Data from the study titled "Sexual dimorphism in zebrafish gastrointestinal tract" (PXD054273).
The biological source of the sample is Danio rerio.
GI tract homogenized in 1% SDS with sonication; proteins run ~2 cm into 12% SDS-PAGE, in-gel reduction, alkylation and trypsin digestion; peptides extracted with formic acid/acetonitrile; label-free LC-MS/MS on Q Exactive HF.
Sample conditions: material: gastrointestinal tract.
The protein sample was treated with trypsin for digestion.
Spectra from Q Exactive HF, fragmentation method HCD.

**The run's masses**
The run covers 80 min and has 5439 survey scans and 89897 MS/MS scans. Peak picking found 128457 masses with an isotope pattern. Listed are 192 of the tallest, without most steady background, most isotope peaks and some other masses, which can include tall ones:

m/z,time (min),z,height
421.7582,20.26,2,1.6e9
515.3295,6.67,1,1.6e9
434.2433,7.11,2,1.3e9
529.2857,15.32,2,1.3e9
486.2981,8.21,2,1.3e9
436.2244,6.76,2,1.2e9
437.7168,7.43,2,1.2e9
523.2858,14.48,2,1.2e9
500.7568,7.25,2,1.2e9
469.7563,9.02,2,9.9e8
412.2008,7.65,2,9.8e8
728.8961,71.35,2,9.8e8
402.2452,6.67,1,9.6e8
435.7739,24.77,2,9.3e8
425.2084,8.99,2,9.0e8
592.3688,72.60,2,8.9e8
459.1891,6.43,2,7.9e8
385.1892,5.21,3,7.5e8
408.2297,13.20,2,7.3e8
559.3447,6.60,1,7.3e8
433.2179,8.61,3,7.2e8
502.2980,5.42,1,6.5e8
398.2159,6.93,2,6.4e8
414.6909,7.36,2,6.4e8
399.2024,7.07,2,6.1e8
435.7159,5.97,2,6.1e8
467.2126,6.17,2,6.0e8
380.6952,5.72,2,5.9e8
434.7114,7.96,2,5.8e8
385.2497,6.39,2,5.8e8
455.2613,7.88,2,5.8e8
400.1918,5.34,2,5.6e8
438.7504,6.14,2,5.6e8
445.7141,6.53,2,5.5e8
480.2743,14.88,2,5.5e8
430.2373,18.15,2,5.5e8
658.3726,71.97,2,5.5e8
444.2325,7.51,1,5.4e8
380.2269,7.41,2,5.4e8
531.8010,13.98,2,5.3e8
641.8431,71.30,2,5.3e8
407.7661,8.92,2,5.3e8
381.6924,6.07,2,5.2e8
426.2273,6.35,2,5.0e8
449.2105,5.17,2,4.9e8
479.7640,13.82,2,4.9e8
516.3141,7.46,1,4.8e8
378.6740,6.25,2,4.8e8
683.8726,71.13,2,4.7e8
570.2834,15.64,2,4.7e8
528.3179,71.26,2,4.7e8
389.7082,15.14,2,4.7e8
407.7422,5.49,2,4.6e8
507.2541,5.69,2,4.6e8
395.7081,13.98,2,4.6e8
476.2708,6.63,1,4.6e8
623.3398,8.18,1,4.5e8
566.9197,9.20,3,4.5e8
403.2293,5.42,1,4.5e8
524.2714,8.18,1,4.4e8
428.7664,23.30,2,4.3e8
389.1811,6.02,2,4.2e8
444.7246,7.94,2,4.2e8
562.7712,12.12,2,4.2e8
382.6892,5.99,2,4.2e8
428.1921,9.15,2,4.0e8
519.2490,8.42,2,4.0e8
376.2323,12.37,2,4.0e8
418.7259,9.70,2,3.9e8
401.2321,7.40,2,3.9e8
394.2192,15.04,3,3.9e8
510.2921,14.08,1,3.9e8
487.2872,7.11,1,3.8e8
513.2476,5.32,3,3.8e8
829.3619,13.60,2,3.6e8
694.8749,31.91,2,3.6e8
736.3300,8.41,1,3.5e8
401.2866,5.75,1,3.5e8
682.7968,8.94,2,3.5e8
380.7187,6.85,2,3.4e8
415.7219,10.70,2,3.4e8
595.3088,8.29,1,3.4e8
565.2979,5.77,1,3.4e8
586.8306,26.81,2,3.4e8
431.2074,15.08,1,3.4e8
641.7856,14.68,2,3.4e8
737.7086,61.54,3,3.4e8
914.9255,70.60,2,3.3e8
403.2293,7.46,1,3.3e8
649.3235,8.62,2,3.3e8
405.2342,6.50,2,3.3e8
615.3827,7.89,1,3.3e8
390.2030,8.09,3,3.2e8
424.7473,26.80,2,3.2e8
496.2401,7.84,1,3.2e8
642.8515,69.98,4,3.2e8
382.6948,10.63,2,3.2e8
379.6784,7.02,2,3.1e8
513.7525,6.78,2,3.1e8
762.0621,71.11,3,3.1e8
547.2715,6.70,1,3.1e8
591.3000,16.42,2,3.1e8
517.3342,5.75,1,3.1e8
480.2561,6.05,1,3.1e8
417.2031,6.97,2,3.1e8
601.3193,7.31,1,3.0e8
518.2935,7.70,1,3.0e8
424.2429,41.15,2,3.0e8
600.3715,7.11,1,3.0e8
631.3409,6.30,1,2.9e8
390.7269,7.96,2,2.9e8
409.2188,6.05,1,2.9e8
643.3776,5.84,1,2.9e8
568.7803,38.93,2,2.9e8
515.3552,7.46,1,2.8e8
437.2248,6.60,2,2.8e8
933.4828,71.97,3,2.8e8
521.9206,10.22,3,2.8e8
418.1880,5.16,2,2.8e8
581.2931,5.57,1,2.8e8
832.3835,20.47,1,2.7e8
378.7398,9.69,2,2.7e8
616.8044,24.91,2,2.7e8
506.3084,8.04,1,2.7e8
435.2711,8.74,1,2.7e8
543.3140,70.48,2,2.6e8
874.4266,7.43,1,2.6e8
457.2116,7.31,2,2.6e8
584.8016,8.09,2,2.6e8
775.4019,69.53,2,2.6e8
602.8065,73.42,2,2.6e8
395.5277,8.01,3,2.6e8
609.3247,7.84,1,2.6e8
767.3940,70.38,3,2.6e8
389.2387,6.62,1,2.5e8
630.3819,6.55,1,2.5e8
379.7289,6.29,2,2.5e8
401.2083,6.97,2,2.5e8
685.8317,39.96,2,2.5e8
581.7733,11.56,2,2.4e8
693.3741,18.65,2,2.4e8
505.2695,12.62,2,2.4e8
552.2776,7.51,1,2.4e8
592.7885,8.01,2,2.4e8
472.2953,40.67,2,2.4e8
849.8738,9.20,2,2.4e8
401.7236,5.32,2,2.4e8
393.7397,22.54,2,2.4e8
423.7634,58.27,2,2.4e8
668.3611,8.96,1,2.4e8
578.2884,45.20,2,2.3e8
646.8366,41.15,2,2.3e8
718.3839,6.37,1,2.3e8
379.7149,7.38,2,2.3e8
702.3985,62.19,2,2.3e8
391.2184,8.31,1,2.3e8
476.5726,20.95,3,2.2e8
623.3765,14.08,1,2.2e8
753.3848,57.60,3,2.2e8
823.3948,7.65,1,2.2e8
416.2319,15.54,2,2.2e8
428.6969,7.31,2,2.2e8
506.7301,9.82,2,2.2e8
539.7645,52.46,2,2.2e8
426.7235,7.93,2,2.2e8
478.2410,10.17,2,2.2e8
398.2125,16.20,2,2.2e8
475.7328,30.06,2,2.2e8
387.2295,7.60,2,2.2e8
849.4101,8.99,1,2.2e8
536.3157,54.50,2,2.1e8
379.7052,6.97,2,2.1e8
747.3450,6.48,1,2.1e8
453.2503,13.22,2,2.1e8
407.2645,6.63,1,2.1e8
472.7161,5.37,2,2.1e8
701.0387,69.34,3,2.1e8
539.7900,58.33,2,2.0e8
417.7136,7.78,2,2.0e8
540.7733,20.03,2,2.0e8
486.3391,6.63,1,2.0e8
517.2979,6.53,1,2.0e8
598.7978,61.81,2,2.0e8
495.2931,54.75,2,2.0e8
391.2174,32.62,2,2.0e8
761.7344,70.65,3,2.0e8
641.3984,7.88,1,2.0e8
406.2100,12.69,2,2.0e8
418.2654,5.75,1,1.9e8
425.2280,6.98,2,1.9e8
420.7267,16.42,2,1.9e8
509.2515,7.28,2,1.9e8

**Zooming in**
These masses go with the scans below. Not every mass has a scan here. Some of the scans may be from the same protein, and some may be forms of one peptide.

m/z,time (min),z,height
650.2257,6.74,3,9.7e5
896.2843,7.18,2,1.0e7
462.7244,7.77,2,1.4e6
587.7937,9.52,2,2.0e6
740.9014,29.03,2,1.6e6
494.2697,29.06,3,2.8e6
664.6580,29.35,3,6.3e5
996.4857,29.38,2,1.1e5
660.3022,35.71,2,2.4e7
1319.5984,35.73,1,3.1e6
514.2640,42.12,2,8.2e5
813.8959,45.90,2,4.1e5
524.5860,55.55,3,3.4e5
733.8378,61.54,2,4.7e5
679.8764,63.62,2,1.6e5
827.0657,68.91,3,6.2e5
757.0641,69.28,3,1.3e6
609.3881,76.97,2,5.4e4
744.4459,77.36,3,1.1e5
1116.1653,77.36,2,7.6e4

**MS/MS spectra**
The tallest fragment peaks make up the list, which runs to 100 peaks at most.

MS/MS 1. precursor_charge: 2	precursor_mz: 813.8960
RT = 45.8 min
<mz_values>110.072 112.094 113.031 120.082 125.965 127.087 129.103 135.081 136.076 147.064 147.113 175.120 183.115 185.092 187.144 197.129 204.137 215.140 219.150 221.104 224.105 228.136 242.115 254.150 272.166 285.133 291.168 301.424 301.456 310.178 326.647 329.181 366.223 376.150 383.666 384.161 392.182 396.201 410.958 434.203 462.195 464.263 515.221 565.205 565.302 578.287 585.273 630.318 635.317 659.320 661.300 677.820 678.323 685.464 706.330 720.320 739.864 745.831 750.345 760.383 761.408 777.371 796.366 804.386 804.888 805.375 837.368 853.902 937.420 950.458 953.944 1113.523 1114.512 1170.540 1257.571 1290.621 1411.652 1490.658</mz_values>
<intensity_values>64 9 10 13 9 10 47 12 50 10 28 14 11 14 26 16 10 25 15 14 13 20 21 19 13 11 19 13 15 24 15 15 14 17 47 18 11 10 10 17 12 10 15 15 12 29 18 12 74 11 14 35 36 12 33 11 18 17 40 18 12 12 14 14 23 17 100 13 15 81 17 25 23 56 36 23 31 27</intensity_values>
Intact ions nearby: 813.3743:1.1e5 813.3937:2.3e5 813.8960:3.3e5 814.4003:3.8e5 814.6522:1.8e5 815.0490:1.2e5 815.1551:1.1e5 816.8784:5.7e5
Peptide candidates:
#1 LTGPSGYLSDGPGNYK picked at isotope +1 [99%]
Protein: Attractin (atrn, A0AB13A8Y1)
Ion assignments: y1 = 147.11, y2 = 310.18, y5 = 578.29, y6 = 635.32, y7 = 750.35, y8 = 837.37, y9 = 950.46, y10 = 1113.52, y11 = 1170.54, y12 = 1257.57, y13^2+ = 677.82, y14 = 1411.65, y14^2+ = 706.33, b2 = 215.14, y1-H2O = 129.10, b2-H2O = 197.13, b3-H2O = 254.15, a2 = 187.14, p-H2O^2+ = 804.39, p-NH3^2+ = 804.89, int(PS) = 185.09, int(GPS-H2O) = 224.11, int(GPS) = 242.12, imm(Y) = 136.08, y13^2+ isotope = 678.32

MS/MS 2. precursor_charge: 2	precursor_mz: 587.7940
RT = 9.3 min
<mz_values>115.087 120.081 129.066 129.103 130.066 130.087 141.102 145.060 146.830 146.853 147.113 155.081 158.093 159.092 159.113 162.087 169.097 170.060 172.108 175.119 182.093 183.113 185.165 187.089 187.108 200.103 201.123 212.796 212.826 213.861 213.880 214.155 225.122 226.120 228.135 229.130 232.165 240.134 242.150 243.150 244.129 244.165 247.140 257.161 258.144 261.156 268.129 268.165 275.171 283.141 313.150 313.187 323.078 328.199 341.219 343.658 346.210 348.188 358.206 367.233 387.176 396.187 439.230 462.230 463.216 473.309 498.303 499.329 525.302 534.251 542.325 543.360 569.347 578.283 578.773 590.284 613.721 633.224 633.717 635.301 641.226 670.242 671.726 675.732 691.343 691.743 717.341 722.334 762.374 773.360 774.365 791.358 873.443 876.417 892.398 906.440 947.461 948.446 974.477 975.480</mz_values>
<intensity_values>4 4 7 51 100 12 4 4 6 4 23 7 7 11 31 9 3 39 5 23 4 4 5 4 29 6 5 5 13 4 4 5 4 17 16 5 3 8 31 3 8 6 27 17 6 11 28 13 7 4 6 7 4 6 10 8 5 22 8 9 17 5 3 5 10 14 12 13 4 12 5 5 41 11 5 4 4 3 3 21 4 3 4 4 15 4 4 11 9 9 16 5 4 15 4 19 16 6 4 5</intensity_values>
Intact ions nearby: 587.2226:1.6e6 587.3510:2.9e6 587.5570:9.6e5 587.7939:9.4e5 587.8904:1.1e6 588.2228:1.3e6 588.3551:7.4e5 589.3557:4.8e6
Peptide candidates:
#1 GAVANATQATDR [90%]
Protein: Breast cancer anti-estrogen resistance protein 1 (bcar1, A0A8M9PM80)
Ion assignments: y1 = 175.12, y4 = 462.23, y5 = 590.28, y6 = 691.34, y7 = 762.37, y8 = 876.42, y9 = 947.46, b2 = 129.07, b3 = 228.14, y1-NH3 = 158.09, b5-NH3 = 396.19

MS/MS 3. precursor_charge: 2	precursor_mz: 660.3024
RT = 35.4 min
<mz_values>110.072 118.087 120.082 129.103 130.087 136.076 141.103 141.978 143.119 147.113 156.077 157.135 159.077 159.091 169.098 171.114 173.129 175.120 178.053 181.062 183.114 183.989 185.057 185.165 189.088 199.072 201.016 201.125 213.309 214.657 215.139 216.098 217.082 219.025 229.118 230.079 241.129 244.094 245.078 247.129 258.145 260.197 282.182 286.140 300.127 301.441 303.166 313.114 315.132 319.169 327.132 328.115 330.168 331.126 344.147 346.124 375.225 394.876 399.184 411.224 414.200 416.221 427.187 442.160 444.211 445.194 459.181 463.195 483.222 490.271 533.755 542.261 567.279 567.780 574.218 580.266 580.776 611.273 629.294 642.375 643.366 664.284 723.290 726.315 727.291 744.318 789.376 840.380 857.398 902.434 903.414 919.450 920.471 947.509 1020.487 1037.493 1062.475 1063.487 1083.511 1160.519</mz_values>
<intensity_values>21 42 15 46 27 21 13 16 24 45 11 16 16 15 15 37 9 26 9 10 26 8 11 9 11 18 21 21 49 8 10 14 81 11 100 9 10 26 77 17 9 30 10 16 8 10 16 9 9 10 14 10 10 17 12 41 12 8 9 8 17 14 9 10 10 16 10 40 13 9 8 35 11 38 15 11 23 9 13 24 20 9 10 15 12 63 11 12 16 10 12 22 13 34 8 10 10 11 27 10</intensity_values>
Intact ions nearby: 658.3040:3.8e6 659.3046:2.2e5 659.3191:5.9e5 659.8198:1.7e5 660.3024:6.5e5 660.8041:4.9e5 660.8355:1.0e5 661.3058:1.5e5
Peptide candidates:
#1 VADQSQDITDEV [99%]
Protein: Transmembrane 4 L six family member 4 (tm4sf4, Q6DBQ4)
Ion assignments: y1 = 118.09, y2 = 247.13, b2 = 171.11, b3 = 286.14, b4 = 414.20, b6 = 629.29, b7 = 744.32, b8 = 857.40, y2-H2O = 229.12, y3-H2O = 344.15, y4-H2O = 445.19, b5-H2O = 483.22, b6-H2O = 611.27, b7-H2O = 726.32, b7-NH3 = 727.29, b8-NH3 = 840.38, a2 = 143.12, a3 = 258.15, int(DQS-H2O) = 313.11, int(ADQ) = 315.13, int(TDE-H2O) = 328.12, int(DIT) = 330.17, int(DQS) = 331.13, int(TDE) = 346.12, int(SQDI) = 444.21

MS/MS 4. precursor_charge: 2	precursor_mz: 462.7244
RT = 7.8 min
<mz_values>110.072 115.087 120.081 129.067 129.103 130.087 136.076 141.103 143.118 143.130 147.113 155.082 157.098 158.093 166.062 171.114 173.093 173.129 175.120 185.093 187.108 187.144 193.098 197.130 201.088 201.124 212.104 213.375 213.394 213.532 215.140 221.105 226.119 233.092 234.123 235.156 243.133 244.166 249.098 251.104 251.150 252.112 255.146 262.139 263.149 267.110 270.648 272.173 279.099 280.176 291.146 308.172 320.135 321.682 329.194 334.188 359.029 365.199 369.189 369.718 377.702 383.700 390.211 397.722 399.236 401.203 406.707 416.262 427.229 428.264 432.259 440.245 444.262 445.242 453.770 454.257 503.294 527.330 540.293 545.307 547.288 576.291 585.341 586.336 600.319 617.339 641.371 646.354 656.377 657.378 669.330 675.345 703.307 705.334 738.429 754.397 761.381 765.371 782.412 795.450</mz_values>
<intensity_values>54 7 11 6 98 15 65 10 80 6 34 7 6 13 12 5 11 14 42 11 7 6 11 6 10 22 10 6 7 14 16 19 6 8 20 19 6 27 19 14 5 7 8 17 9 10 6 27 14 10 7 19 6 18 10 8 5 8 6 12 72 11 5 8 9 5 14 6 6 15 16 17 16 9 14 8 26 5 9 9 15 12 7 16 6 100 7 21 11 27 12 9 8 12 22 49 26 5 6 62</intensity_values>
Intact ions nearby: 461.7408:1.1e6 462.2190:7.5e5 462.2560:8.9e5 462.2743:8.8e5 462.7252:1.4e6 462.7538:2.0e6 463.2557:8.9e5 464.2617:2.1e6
Peptide candidates:
#1 YDVDERK [85%]
#2 something unlisted [15%]
Protein: Attractin (atrn, A0AB13A8Y1)
Ion assignments: y1 = 147.11, y3 = 432.26, y4 = 547.29, y5 = 646.35, y6 = 761.38, b2 = 279.10, y1-H2O = 129.10, y1-NH3 = 130.09, a2 = 251.10, imm(Y) = 136.08

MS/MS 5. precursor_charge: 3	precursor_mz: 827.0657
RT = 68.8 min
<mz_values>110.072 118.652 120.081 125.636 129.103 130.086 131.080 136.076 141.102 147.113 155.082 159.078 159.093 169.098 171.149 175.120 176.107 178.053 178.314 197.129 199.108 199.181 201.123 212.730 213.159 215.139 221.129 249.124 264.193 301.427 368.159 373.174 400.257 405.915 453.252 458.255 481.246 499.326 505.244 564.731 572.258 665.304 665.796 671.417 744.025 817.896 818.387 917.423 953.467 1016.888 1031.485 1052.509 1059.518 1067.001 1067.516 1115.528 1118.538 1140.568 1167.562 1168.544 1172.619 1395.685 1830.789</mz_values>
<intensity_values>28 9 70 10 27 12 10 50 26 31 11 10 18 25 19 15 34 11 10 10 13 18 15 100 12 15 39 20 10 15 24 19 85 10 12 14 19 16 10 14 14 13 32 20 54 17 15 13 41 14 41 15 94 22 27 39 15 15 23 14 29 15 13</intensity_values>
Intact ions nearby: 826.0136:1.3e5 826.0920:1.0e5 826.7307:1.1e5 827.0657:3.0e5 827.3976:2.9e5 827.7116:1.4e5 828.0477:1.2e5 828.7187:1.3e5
Peptide candidates:
#1 FTPASC[+57.0215]AAFSEHLEC[+57.0215]VTAVPGVK picked at isotope +1 [90%]
Protein: Attractin (atrn, A0AB13A8Y1)
Ion assignments: y1 = 147.11, y4 = 400.26, y5 = 499.33, y7 = 671.42, y11 = 1172.62, y19^2+ = 1031.49, y20^2+ = 1067.00, y21^2+ = 1115.53, y21^3+ = 744.03, b2 = 249.12, y1-H2O = 129.10, y1-NH3 = 130.09, a2 = 221.13, imm(H) = 110.07, imm(F) = 120.08

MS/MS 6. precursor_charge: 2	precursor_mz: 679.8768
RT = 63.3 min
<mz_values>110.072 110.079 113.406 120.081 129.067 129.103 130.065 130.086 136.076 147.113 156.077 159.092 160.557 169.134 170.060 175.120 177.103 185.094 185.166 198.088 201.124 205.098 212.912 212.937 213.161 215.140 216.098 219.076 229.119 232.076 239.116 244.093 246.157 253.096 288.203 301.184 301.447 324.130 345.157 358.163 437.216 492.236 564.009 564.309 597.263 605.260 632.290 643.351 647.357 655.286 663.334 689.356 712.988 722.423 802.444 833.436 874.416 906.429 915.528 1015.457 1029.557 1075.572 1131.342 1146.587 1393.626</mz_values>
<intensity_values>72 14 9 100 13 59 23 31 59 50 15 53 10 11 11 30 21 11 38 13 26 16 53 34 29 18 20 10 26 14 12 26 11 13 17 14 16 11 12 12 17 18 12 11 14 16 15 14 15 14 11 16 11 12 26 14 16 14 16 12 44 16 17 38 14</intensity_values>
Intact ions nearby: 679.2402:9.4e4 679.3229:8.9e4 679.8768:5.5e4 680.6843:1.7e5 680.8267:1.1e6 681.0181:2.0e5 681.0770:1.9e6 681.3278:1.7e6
Peptide candidates:
#1 LVAC[+57.0215]LLNISEAR [99%]
Protein: Formiminotransferase N-terminal subdomain-containing protein isoform X1 (ftcdnl1, A0AC58GF23)
Ion assignments: y1 = 175.12, y2 = 246.16, y6 = 689.36, y7 = 802.44, y8 = 915.53, y10 = 1146.59, b2 = 213.16, a2 = 185.17

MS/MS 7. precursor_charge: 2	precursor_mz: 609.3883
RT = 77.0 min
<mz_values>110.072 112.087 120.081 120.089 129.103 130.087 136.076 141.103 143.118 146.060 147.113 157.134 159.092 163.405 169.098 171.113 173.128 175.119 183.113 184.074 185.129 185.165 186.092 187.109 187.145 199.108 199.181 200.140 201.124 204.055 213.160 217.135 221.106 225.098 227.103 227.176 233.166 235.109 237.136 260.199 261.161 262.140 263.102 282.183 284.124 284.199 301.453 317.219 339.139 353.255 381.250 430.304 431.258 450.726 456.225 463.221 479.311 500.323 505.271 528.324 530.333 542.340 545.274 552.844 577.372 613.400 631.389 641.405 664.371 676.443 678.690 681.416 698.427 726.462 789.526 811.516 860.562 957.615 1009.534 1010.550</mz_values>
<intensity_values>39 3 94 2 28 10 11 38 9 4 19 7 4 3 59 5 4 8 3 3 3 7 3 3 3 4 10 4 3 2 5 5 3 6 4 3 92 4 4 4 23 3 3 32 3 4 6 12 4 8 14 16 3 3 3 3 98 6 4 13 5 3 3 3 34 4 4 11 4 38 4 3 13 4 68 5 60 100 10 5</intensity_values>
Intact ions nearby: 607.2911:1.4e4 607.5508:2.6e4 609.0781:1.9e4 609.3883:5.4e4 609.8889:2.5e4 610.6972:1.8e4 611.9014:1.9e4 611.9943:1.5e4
Peptide candidates:
#1 IFPALVFLGLK [99%]
Protein: Transmembrane 4 L six family member 4 (tm4sf4, Q6DBQ4)
Ion assignments: y1 = 147.11, y2 = 260.20, y3 = 317.22, y4 = 430.30, y5 = 577.37, y6 = 676.44, y7 = 789.53, y8 = 860.56, y9 = 957.62, y9^2+ = 479.31, y10^2+ = 552.84, b2 = 261.16, b5 = 542.34, b6 = 641.41, y1-H2O = 129.10, y1-NH3 = 130.09, a2 = 233.17, int(PA-CO) = 141.10, int(LG-CO) = 143.12, int(AL-CO) = 157.13, int(PA) = 169.10, int(LG) = 171.11, int(AL) = 185.13, int(LV-CO) = 185.17, int(LV) = 213.16, int(PAL) = 282.18, int(ALV) = 284.20, int(PALV) = 381.25, imm(F) = 120.08

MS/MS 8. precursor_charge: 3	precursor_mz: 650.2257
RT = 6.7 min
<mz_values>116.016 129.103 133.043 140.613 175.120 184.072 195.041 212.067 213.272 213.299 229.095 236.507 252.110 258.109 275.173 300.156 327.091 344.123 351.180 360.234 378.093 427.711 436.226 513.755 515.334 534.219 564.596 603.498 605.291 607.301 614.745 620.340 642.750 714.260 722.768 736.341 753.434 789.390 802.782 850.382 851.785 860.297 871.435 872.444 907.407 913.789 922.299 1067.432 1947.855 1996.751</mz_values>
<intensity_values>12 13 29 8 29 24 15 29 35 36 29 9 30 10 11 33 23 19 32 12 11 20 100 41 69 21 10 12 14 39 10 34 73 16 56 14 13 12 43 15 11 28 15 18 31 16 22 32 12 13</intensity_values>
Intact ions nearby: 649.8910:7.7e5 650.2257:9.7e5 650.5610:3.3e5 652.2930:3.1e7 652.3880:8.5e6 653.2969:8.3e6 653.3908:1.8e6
Peptide candidates:
#1 NNDC[+57.0215]C[+57.0215]GC[+57.0215]C[+57.0215]GNESC[+57.0215]GKR picked at isotope +1 [99%]
Protein: Transmembrane 4 L six family member 4 (tm4sf4, Q6DBQ4)
Ion assignments: y1 = 175.12, y3 = 360.23, y5 = 607.30, y6 = 736.34, y7 = 850.38, y8 = 907.41, y9 = 1067.43, y9^2+ = 534.22, y11^2+ = 642.75, y12^2+ = 722.77, y13^2+ = 802.78, y14^2+ = 860.30, b2 = 229.10, b3 = 344.12, y12-NH3^2+ = 714.26, y14-NH3^2+ = 851.79, b2-NH3 = 212.07, b3-NH3 = 327.09, int(C[+57.0215]C[+57.0215]G) = 378.09, imm(C(cam)) = 133.04

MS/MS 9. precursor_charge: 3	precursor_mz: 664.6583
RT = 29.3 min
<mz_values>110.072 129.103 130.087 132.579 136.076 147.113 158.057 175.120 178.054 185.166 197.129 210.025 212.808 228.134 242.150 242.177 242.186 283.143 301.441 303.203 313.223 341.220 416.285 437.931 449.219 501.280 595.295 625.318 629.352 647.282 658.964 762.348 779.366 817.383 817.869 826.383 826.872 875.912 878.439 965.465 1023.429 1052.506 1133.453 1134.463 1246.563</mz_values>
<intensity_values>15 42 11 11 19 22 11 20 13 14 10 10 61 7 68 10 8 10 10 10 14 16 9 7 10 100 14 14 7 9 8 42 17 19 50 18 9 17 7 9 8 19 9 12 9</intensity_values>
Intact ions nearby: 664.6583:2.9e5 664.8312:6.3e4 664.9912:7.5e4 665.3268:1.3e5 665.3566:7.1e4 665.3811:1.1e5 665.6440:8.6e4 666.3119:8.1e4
Peptide candidates:
#1 GALVQGGYGHSSVYDPQTR [99%]
Protein: Attractin (atrn, A0AB13A8Y1)
Ion assignments: y1 = 175.12, y4 = 501.28, y6 = 779.37, y7 = 878.44, y8 = 965.47, y9 = 1052.51, y10^2+ = 595.30, y11 = 1246.56, y14^2+ = 762.35, y15^2+ = 826.38, y16^2+ = 875.91, b3 = 242.15, b4 = 341.22, y15-H2O^2+ = 817.38, y15-NH3^2+ = 817.87, a4 = 313.22, int(VQ) = 228.13, imm(H) = 110.07, imm(Y) = 136.08

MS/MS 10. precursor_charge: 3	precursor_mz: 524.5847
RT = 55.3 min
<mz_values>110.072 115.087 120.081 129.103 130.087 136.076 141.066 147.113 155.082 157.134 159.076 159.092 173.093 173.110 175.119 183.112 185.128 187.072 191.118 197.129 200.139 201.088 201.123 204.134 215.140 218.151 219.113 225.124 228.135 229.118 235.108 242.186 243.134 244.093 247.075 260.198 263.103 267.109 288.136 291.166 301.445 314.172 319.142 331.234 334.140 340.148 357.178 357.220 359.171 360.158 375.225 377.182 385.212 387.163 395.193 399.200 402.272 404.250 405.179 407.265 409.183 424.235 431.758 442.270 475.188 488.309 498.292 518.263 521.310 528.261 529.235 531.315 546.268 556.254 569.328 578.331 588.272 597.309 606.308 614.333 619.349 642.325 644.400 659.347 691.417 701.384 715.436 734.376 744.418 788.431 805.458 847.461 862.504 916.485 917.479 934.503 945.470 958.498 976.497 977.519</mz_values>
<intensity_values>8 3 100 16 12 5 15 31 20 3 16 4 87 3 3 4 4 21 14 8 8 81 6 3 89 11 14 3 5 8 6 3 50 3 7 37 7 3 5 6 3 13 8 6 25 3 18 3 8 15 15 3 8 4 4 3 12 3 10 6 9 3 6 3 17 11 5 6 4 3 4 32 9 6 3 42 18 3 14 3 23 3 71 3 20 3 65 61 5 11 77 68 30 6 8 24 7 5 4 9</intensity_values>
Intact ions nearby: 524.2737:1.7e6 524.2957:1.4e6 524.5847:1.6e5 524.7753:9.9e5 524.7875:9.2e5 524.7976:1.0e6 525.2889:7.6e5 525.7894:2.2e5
Peptide candidates: not identified
Some peaks fit a peptide that may have been co-isolated: AEIDMLDIK [z=2] - y1 = 147.11, b2 = 201.09, y2 = 260.20, b3 = 314.17, y3 = 375.23, y4 = 488.31, y5 = 619.35, y6 = 734.38, y7 = 847.46, y8 = 976.50

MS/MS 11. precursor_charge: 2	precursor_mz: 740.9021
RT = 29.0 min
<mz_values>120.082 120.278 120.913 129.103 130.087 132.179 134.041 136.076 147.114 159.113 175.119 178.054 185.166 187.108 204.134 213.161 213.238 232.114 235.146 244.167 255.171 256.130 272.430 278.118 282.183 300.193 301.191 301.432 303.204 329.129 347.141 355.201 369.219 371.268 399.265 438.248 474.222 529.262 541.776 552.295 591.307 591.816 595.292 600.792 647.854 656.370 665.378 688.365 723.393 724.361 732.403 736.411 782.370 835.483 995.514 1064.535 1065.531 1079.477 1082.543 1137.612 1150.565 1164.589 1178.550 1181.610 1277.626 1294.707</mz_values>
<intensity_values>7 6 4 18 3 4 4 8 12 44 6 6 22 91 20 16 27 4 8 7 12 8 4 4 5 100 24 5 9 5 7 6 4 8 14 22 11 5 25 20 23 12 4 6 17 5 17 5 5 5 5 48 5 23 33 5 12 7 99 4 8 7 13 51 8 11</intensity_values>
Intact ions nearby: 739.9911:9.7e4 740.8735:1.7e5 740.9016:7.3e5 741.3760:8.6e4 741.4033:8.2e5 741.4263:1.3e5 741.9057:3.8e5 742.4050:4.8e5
Peptide candidates:
#1 SVIVSC[+57.0215]VALNHGPK [99%]
Protein: Transmembrane 4 L six family member 4 (tm4sf4, Q6DBQ4)
Ion assignments: y1 = 147.11, y2 = 244.17, y3 = 301.19, y4 = 438.25, y5 = 552.30, y6 = 665.38, y7 = 736.41, y8 = 835.48, y9 = 995.51, y10 = 1082.54, y10^2+ = 541.78, y11 = 1181.61, y11^2+ = 591.31, y12 = 1294.71, y12^2+ = 647.85, b2 = 187.11, b3 = 300.19, b4 = 399.27, y1-H2O = 129.10, y1-NH3 = 130.09, y10-H2O = 1064.54, y10-NH3 = 1065.53, y11-NH3 = 1164.59, b3-H2O = 282.18, a2 = 159.11, a4 = 371.27, p-NH3^2+ = 732.40, int(VI-CO) = 185.17, int(VI) = 213.16, int(VSC[+57.0215]-H2O) = 329.13, int(VSC[+57.0215]) = 347.14

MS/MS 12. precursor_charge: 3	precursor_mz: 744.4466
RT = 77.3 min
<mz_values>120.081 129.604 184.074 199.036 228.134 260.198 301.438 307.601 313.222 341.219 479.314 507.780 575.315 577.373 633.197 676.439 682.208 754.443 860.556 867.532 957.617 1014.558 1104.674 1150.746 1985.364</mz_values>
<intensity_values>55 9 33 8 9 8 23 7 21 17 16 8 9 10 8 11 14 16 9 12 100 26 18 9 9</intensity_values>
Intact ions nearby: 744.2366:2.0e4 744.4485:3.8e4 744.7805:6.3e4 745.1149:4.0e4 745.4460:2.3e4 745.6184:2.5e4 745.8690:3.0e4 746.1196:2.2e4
Compared with scan 7, the neutral mass is about 1013.56 Da heavier. The peaks in common include that scan's y2, y5, y6, y8, y9 and y9^2+.
Peptide candidates:
#1 LGGILGSGVLM[+15.9949]IFPALVFLGLK [99%]
Protein: Transmembrane 4 L six family member 4 (tm4sf4, Q6DBQ4)
Ion assignments: y2 = 260.20, y5 = 577.37, y6 = 676.44, y8 = 860.56, y9 = 957.62, y9^2+ = 479.31, y10 = 1104.67, b3 = 228.13, b4 = 341.22, b9 = 754.44, b10 = 867.53, b11 = 1014.56, a4 = 313.22, imm(F) = 120.08

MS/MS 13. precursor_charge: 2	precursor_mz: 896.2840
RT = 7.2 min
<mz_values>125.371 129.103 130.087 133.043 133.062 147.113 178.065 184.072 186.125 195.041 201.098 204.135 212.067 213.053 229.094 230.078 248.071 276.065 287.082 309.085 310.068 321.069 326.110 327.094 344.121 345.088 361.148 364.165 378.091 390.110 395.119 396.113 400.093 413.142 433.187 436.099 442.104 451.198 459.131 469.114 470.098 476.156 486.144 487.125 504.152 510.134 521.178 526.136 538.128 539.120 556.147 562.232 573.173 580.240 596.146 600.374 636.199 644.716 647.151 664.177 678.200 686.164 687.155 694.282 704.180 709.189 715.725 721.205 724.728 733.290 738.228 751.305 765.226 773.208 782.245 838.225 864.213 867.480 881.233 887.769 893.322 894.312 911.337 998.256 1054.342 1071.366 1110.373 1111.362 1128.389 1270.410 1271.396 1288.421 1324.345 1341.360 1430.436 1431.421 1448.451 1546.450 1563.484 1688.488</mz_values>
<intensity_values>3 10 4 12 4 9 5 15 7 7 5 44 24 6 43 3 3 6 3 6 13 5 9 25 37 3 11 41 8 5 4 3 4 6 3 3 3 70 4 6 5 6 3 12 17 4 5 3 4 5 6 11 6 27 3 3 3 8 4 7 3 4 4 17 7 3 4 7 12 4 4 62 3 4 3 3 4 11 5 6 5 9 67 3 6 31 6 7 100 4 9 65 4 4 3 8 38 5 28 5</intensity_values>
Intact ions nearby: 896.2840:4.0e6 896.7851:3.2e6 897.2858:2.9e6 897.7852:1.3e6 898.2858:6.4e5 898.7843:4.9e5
Peptide candidates:
#1 NNDC[+57.0215]C[+57.0215]GC[+57.0215]C[+57.0215]GNESC[+57.0215]GK [99%]
Protein: Transmembrane 4 L six family member 4 (tm4sf4, Q6DBQ4)
Ion assignments: y1 = 147.11, y2 = 204.14, y3 = 364.17, y4 = 451.20, y5 = 580.24, y6 = 694.28, y7 = 751.31, y8 = 911.34, y9 = 1071.37, y10 = 1128.39, y11 = 1288.42, y11^2+ = 644.72, y12 = 1448.45, y12^2+ = 724.73, y13 = 1563.48, y13^2+ = 782.25, b2 = 229.09, b3 = 344.12, b4 = 504.15, b5 = 664.18, b6 = 721.21, b7 = 881.23, y1-H2O = 129.10, y1-NH3 = 130.09, y2-H2O = 186.13, y4-H2O = 433.19, y5-H2O = 562.23, y7-H2O = 733.29, y8-H2O = 893.32, y8-NH3 = 894.31, y9-NH3 = 1054.34, y10-H2O = 1110.37, y10-NH3 = 1111.36, y11-H2O = 1270.41, y11-NH3 = 1271.40, y11-NH3^2+ = 636.20, y12-H2O = 1430.44, y12-NH3 = 1431.42, y12-H2O^2+ = 715.73, y13-NH3 = 1546.45, b2-NH3 = 212.07, b3-H2O = 326.11, b3-NH3 = 327.09, b4-H2O = 486.14, b4-NH3 = 487.13, b5-NH3 = 647.15, b6-NH3 = 704.18, b7-NH3 = 864.21, b11-NH3 = 1324.35, a2 = 201.10, a4 = 476.16, p-NH3^2+ = 887.77, int(ND) = 230.08, int(SC[+57.0215]) = 248.07, int(DC[+57.0215]) = 276.07, int(C[+57.0215]C[+57.0215]) = 321.07, int(C[+57.0215]C[+57.0215]G) = 378.09, int(NDC[+57.0215]) = 390.11, int(DC[+57.0215]C[+57.0215]) = 436.10, imm(C(cam)) = 133.04

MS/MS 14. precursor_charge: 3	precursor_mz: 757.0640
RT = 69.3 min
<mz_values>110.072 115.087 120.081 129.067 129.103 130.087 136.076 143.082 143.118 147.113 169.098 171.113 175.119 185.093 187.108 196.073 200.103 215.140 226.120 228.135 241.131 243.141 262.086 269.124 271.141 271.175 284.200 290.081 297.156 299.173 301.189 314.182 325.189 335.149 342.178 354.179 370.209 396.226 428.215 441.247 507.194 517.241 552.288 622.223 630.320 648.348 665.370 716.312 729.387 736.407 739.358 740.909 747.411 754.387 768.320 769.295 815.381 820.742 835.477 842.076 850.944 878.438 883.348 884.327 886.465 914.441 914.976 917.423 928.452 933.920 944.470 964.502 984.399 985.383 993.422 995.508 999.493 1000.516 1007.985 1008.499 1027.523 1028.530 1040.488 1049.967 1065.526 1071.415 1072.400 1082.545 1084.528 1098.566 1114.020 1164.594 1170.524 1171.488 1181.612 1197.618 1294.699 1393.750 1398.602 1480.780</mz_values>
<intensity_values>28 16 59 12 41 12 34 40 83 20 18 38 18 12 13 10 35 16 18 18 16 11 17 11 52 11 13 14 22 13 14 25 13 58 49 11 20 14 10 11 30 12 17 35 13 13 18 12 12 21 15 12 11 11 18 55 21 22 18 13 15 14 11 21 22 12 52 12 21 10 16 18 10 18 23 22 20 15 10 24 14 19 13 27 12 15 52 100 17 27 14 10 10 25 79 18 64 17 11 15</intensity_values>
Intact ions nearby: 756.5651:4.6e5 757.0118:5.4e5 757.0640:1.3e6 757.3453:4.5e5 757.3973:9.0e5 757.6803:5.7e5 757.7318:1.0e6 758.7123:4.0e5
Compared with scan 11, the neutral mass is about 788.38 Da heavier. Recurring here: that scan's y5, y6, y7, y8, y9, y10, y11 and y12.
Peptide candidates:
#1 AAAGAVGAGYSVIVSC[+57.0215]VALNHGPK [99%]
Protein: Transmembrane 4 L six family member 4 (tm4sf4, Q6DBQ4)
Ion assignments: y1 = 147.11, y3 = 301.19, y5 = 552.29, y6 = 665.37, y7 = 736.41, y8 = 835.48, y9 = 995.51, y10 = 1082.55, y11 = 1181.61, y12 = 1294.70, y13 = 1393.75, y14 = 1480.78, y14^2+ = 740.91, y16^2+ = 850.94, y17^2+ = 886.47, y18^2+ = 914.98, y19^2+ = 964.50, y21^2+ = 1028.53, b2 = 143.08, b4 = 271.14, b5 = 342.18, b6 = 441.25, y1-H2O = 129.10, y1-NH3 = 130.09, y6-NH3 = 648.35, y10-NH3 = 1065.53, y11-NH3 = 1164.59, a2 = 115.09, a5 = 314.18, int(AAG) = 200.10, int(GAV) = 228.14, int(VAL) = 284.20, int(ALN) = 299.17, imm(H) = 110.07, imm(Y) = 136.08

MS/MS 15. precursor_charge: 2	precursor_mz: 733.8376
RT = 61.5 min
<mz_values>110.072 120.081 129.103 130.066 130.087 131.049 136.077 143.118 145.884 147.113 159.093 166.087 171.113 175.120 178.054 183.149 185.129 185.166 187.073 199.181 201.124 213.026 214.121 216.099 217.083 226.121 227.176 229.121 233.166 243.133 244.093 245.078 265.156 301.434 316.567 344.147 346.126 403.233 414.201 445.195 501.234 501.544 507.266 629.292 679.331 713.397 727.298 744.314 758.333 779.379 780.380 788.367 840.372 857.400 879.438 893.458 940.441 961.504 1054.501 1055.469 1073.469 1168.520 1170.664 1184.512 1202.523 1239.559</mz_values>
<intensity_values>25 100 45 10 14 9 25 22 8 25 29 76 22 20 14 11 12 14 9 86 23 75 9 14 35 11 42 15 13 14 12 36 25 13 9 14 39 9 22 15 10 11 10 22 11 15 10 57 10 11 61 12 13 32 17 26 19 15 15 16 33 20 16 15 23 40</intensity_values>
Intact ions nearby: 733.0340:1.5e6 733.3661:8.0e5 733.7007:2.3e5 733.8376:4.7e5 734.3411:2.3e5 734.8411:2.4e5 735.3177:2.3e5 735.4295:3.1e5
Against scan 3, this peptide measures about 147.07 Da heavier. Shared peaks include that scan's b2, b4, b6, b7 and b8. Moved by the same mass: scan 3's y1 to 265.16 (y2 here).
Peptide candidates:
#1 VADQSQDITDEVF [99%]
Protein: Transmembrane 4 L six family member 4 (tm4sf4, Q6DBQ4)
Ion assignments: y1 = 166.09, y2 = 265.16, b2 = 171.11, b4 = 414.20, b5 = 501.23, b6 = 629.29, b7 = 744.31, b8 = 857.40, b10 = 1073.47, b11 = 1202.52, b7-NH3 = 727.30, b8-NH3 = 840.37, b9-H2O = 940.44, b10-H2O = 1055.47, b11-H2O = 1184.51, a2 = 143.12, int(DEV) = 344.15, int(TDE) = 346.13, int(DITD) = 445.20, imm(F) = 120.08

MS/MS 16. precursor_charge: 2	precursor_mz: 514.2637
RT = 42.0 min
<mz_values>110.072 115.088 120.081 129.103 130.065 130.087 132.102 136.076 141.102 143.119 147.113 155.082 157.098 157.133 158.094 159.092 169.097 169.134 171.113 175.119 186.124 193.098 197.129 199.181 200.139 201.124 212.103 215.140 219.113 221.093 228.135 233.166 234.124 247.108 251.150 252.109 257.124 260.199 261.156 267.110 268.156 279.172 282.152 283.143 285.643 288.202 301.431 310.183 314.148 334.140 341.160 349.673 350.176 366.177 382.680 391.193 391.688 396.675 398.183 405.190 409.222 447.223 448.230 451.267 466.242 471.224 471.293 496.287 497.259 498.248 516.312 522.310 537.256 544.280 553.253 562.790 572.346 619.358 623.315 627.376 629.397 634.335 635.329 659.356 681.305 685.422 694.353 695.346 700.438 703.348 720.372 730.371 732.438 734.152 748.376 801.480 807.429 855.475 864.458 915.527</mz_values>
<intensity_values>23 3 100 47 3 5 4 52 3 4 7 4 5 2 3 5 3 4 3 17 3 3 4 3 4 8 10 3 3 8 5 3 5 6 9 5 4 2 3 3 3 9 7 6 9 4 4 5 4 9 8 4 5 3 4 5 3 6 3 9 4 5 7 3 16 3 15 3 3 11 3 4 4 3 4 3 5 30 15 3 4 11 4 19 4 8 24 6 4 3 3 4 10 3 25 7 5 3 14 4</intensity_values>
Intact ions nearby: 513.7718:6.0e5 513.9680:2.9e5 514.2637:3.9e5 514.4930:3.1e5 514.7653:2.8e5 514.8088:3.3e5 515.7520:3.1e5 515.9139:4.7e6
Peptide candidates:
#1 YGLAGDLYR [99%]
Protein: Attractin (atrn, A0AB13A8Y1)
Ion assignments: y1 = 175.12, y3 = 451.27, y5 = 623.32, y6 = 694.35, y8 = 864.46, b2 = 221.09, y1-NH3 = 158.09, a2 = 193.10, imm(Y) = 136.08
Probably co-isolated: KPGVNYPVLTPNLK [z=3] - y1 = 147.11, y2 = 260.20, y4 = 471.29, b5 = 496.29, y5 = 572.35, b6 = 659.36, y6 = 685.42, b8 = 855.48

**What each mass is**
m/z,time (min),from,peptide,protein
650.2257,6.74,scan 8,NNDC[+57.0215]C[+57.0215]GC[+57.0215]C[+57.0215]GNESC[+57.0215]GKR picked at isotope +1,tm4sf4
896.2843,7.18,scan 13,NNDC[+57.0215]C[+57.0215]GC[+57.0215]C[+57.0215]GNESC[+57.0215]GK,tm4sf4
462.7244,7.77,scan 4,YDVDERK,atrn
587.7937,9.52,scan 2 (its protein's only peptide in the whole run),GAVANATQATDR,bcar1 (rests on one peptide)
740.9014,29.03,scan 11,SVIVSC[+57.0215]VALNHGPK,tm4sf4
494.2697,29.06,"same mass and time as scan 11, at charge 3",SVIVSC[+57.0215]VALNHGPK,tm4sf4
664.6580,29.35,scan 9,GALVQGGYGHSSVYDPQTR,atrn
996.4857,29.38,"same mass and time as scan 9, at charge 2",GALVQGGYGHSSVYDPQTR,atrn
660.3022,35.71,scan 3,VADQSQDITDEV,tm4sf4
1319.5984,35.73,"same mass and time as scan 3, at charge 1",VADQSQDITDEV,tm4sf4
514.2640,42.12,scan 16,YGLAGDLYR,atrn
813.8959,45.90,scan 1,LTGPSGYLSDGPGNYK picked at isotope +1,atrn
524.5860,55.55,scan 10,no label,-
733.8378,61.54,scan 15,VADQSQDITDEVF,tm4sf4
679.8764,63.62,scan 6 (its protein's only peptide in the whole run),LVAC[+57.0215]LLNISEAR,ftcdnl1 (rests on one peptide)
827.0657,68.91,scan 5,FTPASC[+57.0215]AAFSEHLEC[+57.0215]VTAVPGVK picked at isotope +1,atrn
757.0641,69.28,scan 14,AAAGAVGAGYSVIVSC[+57.0215]VALNHGPK,tm4sf4
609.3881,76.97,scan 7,IFPALVFLGLK,tm4sf4
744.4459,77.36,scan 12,LGGILGSGVLM[+15.9949]IFPALVFLGLK,tm4sf4
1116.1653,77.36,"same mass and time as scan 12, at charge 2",LGGILGSGVLM[+15.9949]IFPALVFLGLK,tm4sf4

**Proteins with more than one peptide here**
- Scans 1, 4, 5, 9 and 16: 5 peptides of Attractin (atrn, A0AB13A8Y1). These scans cover residues 89-104, 446-464, 480-495 and 595-617 of its 1383 residues.
- Scans 3, 7, 8, 11, 12, 13, 14 and 15: 8 peptides of Transmembrane 4 L six family member 4 (tm4sf4, Q6DBQ4). These scans cover residues 35-47, 49-86 and 96-119 of its 198 residues.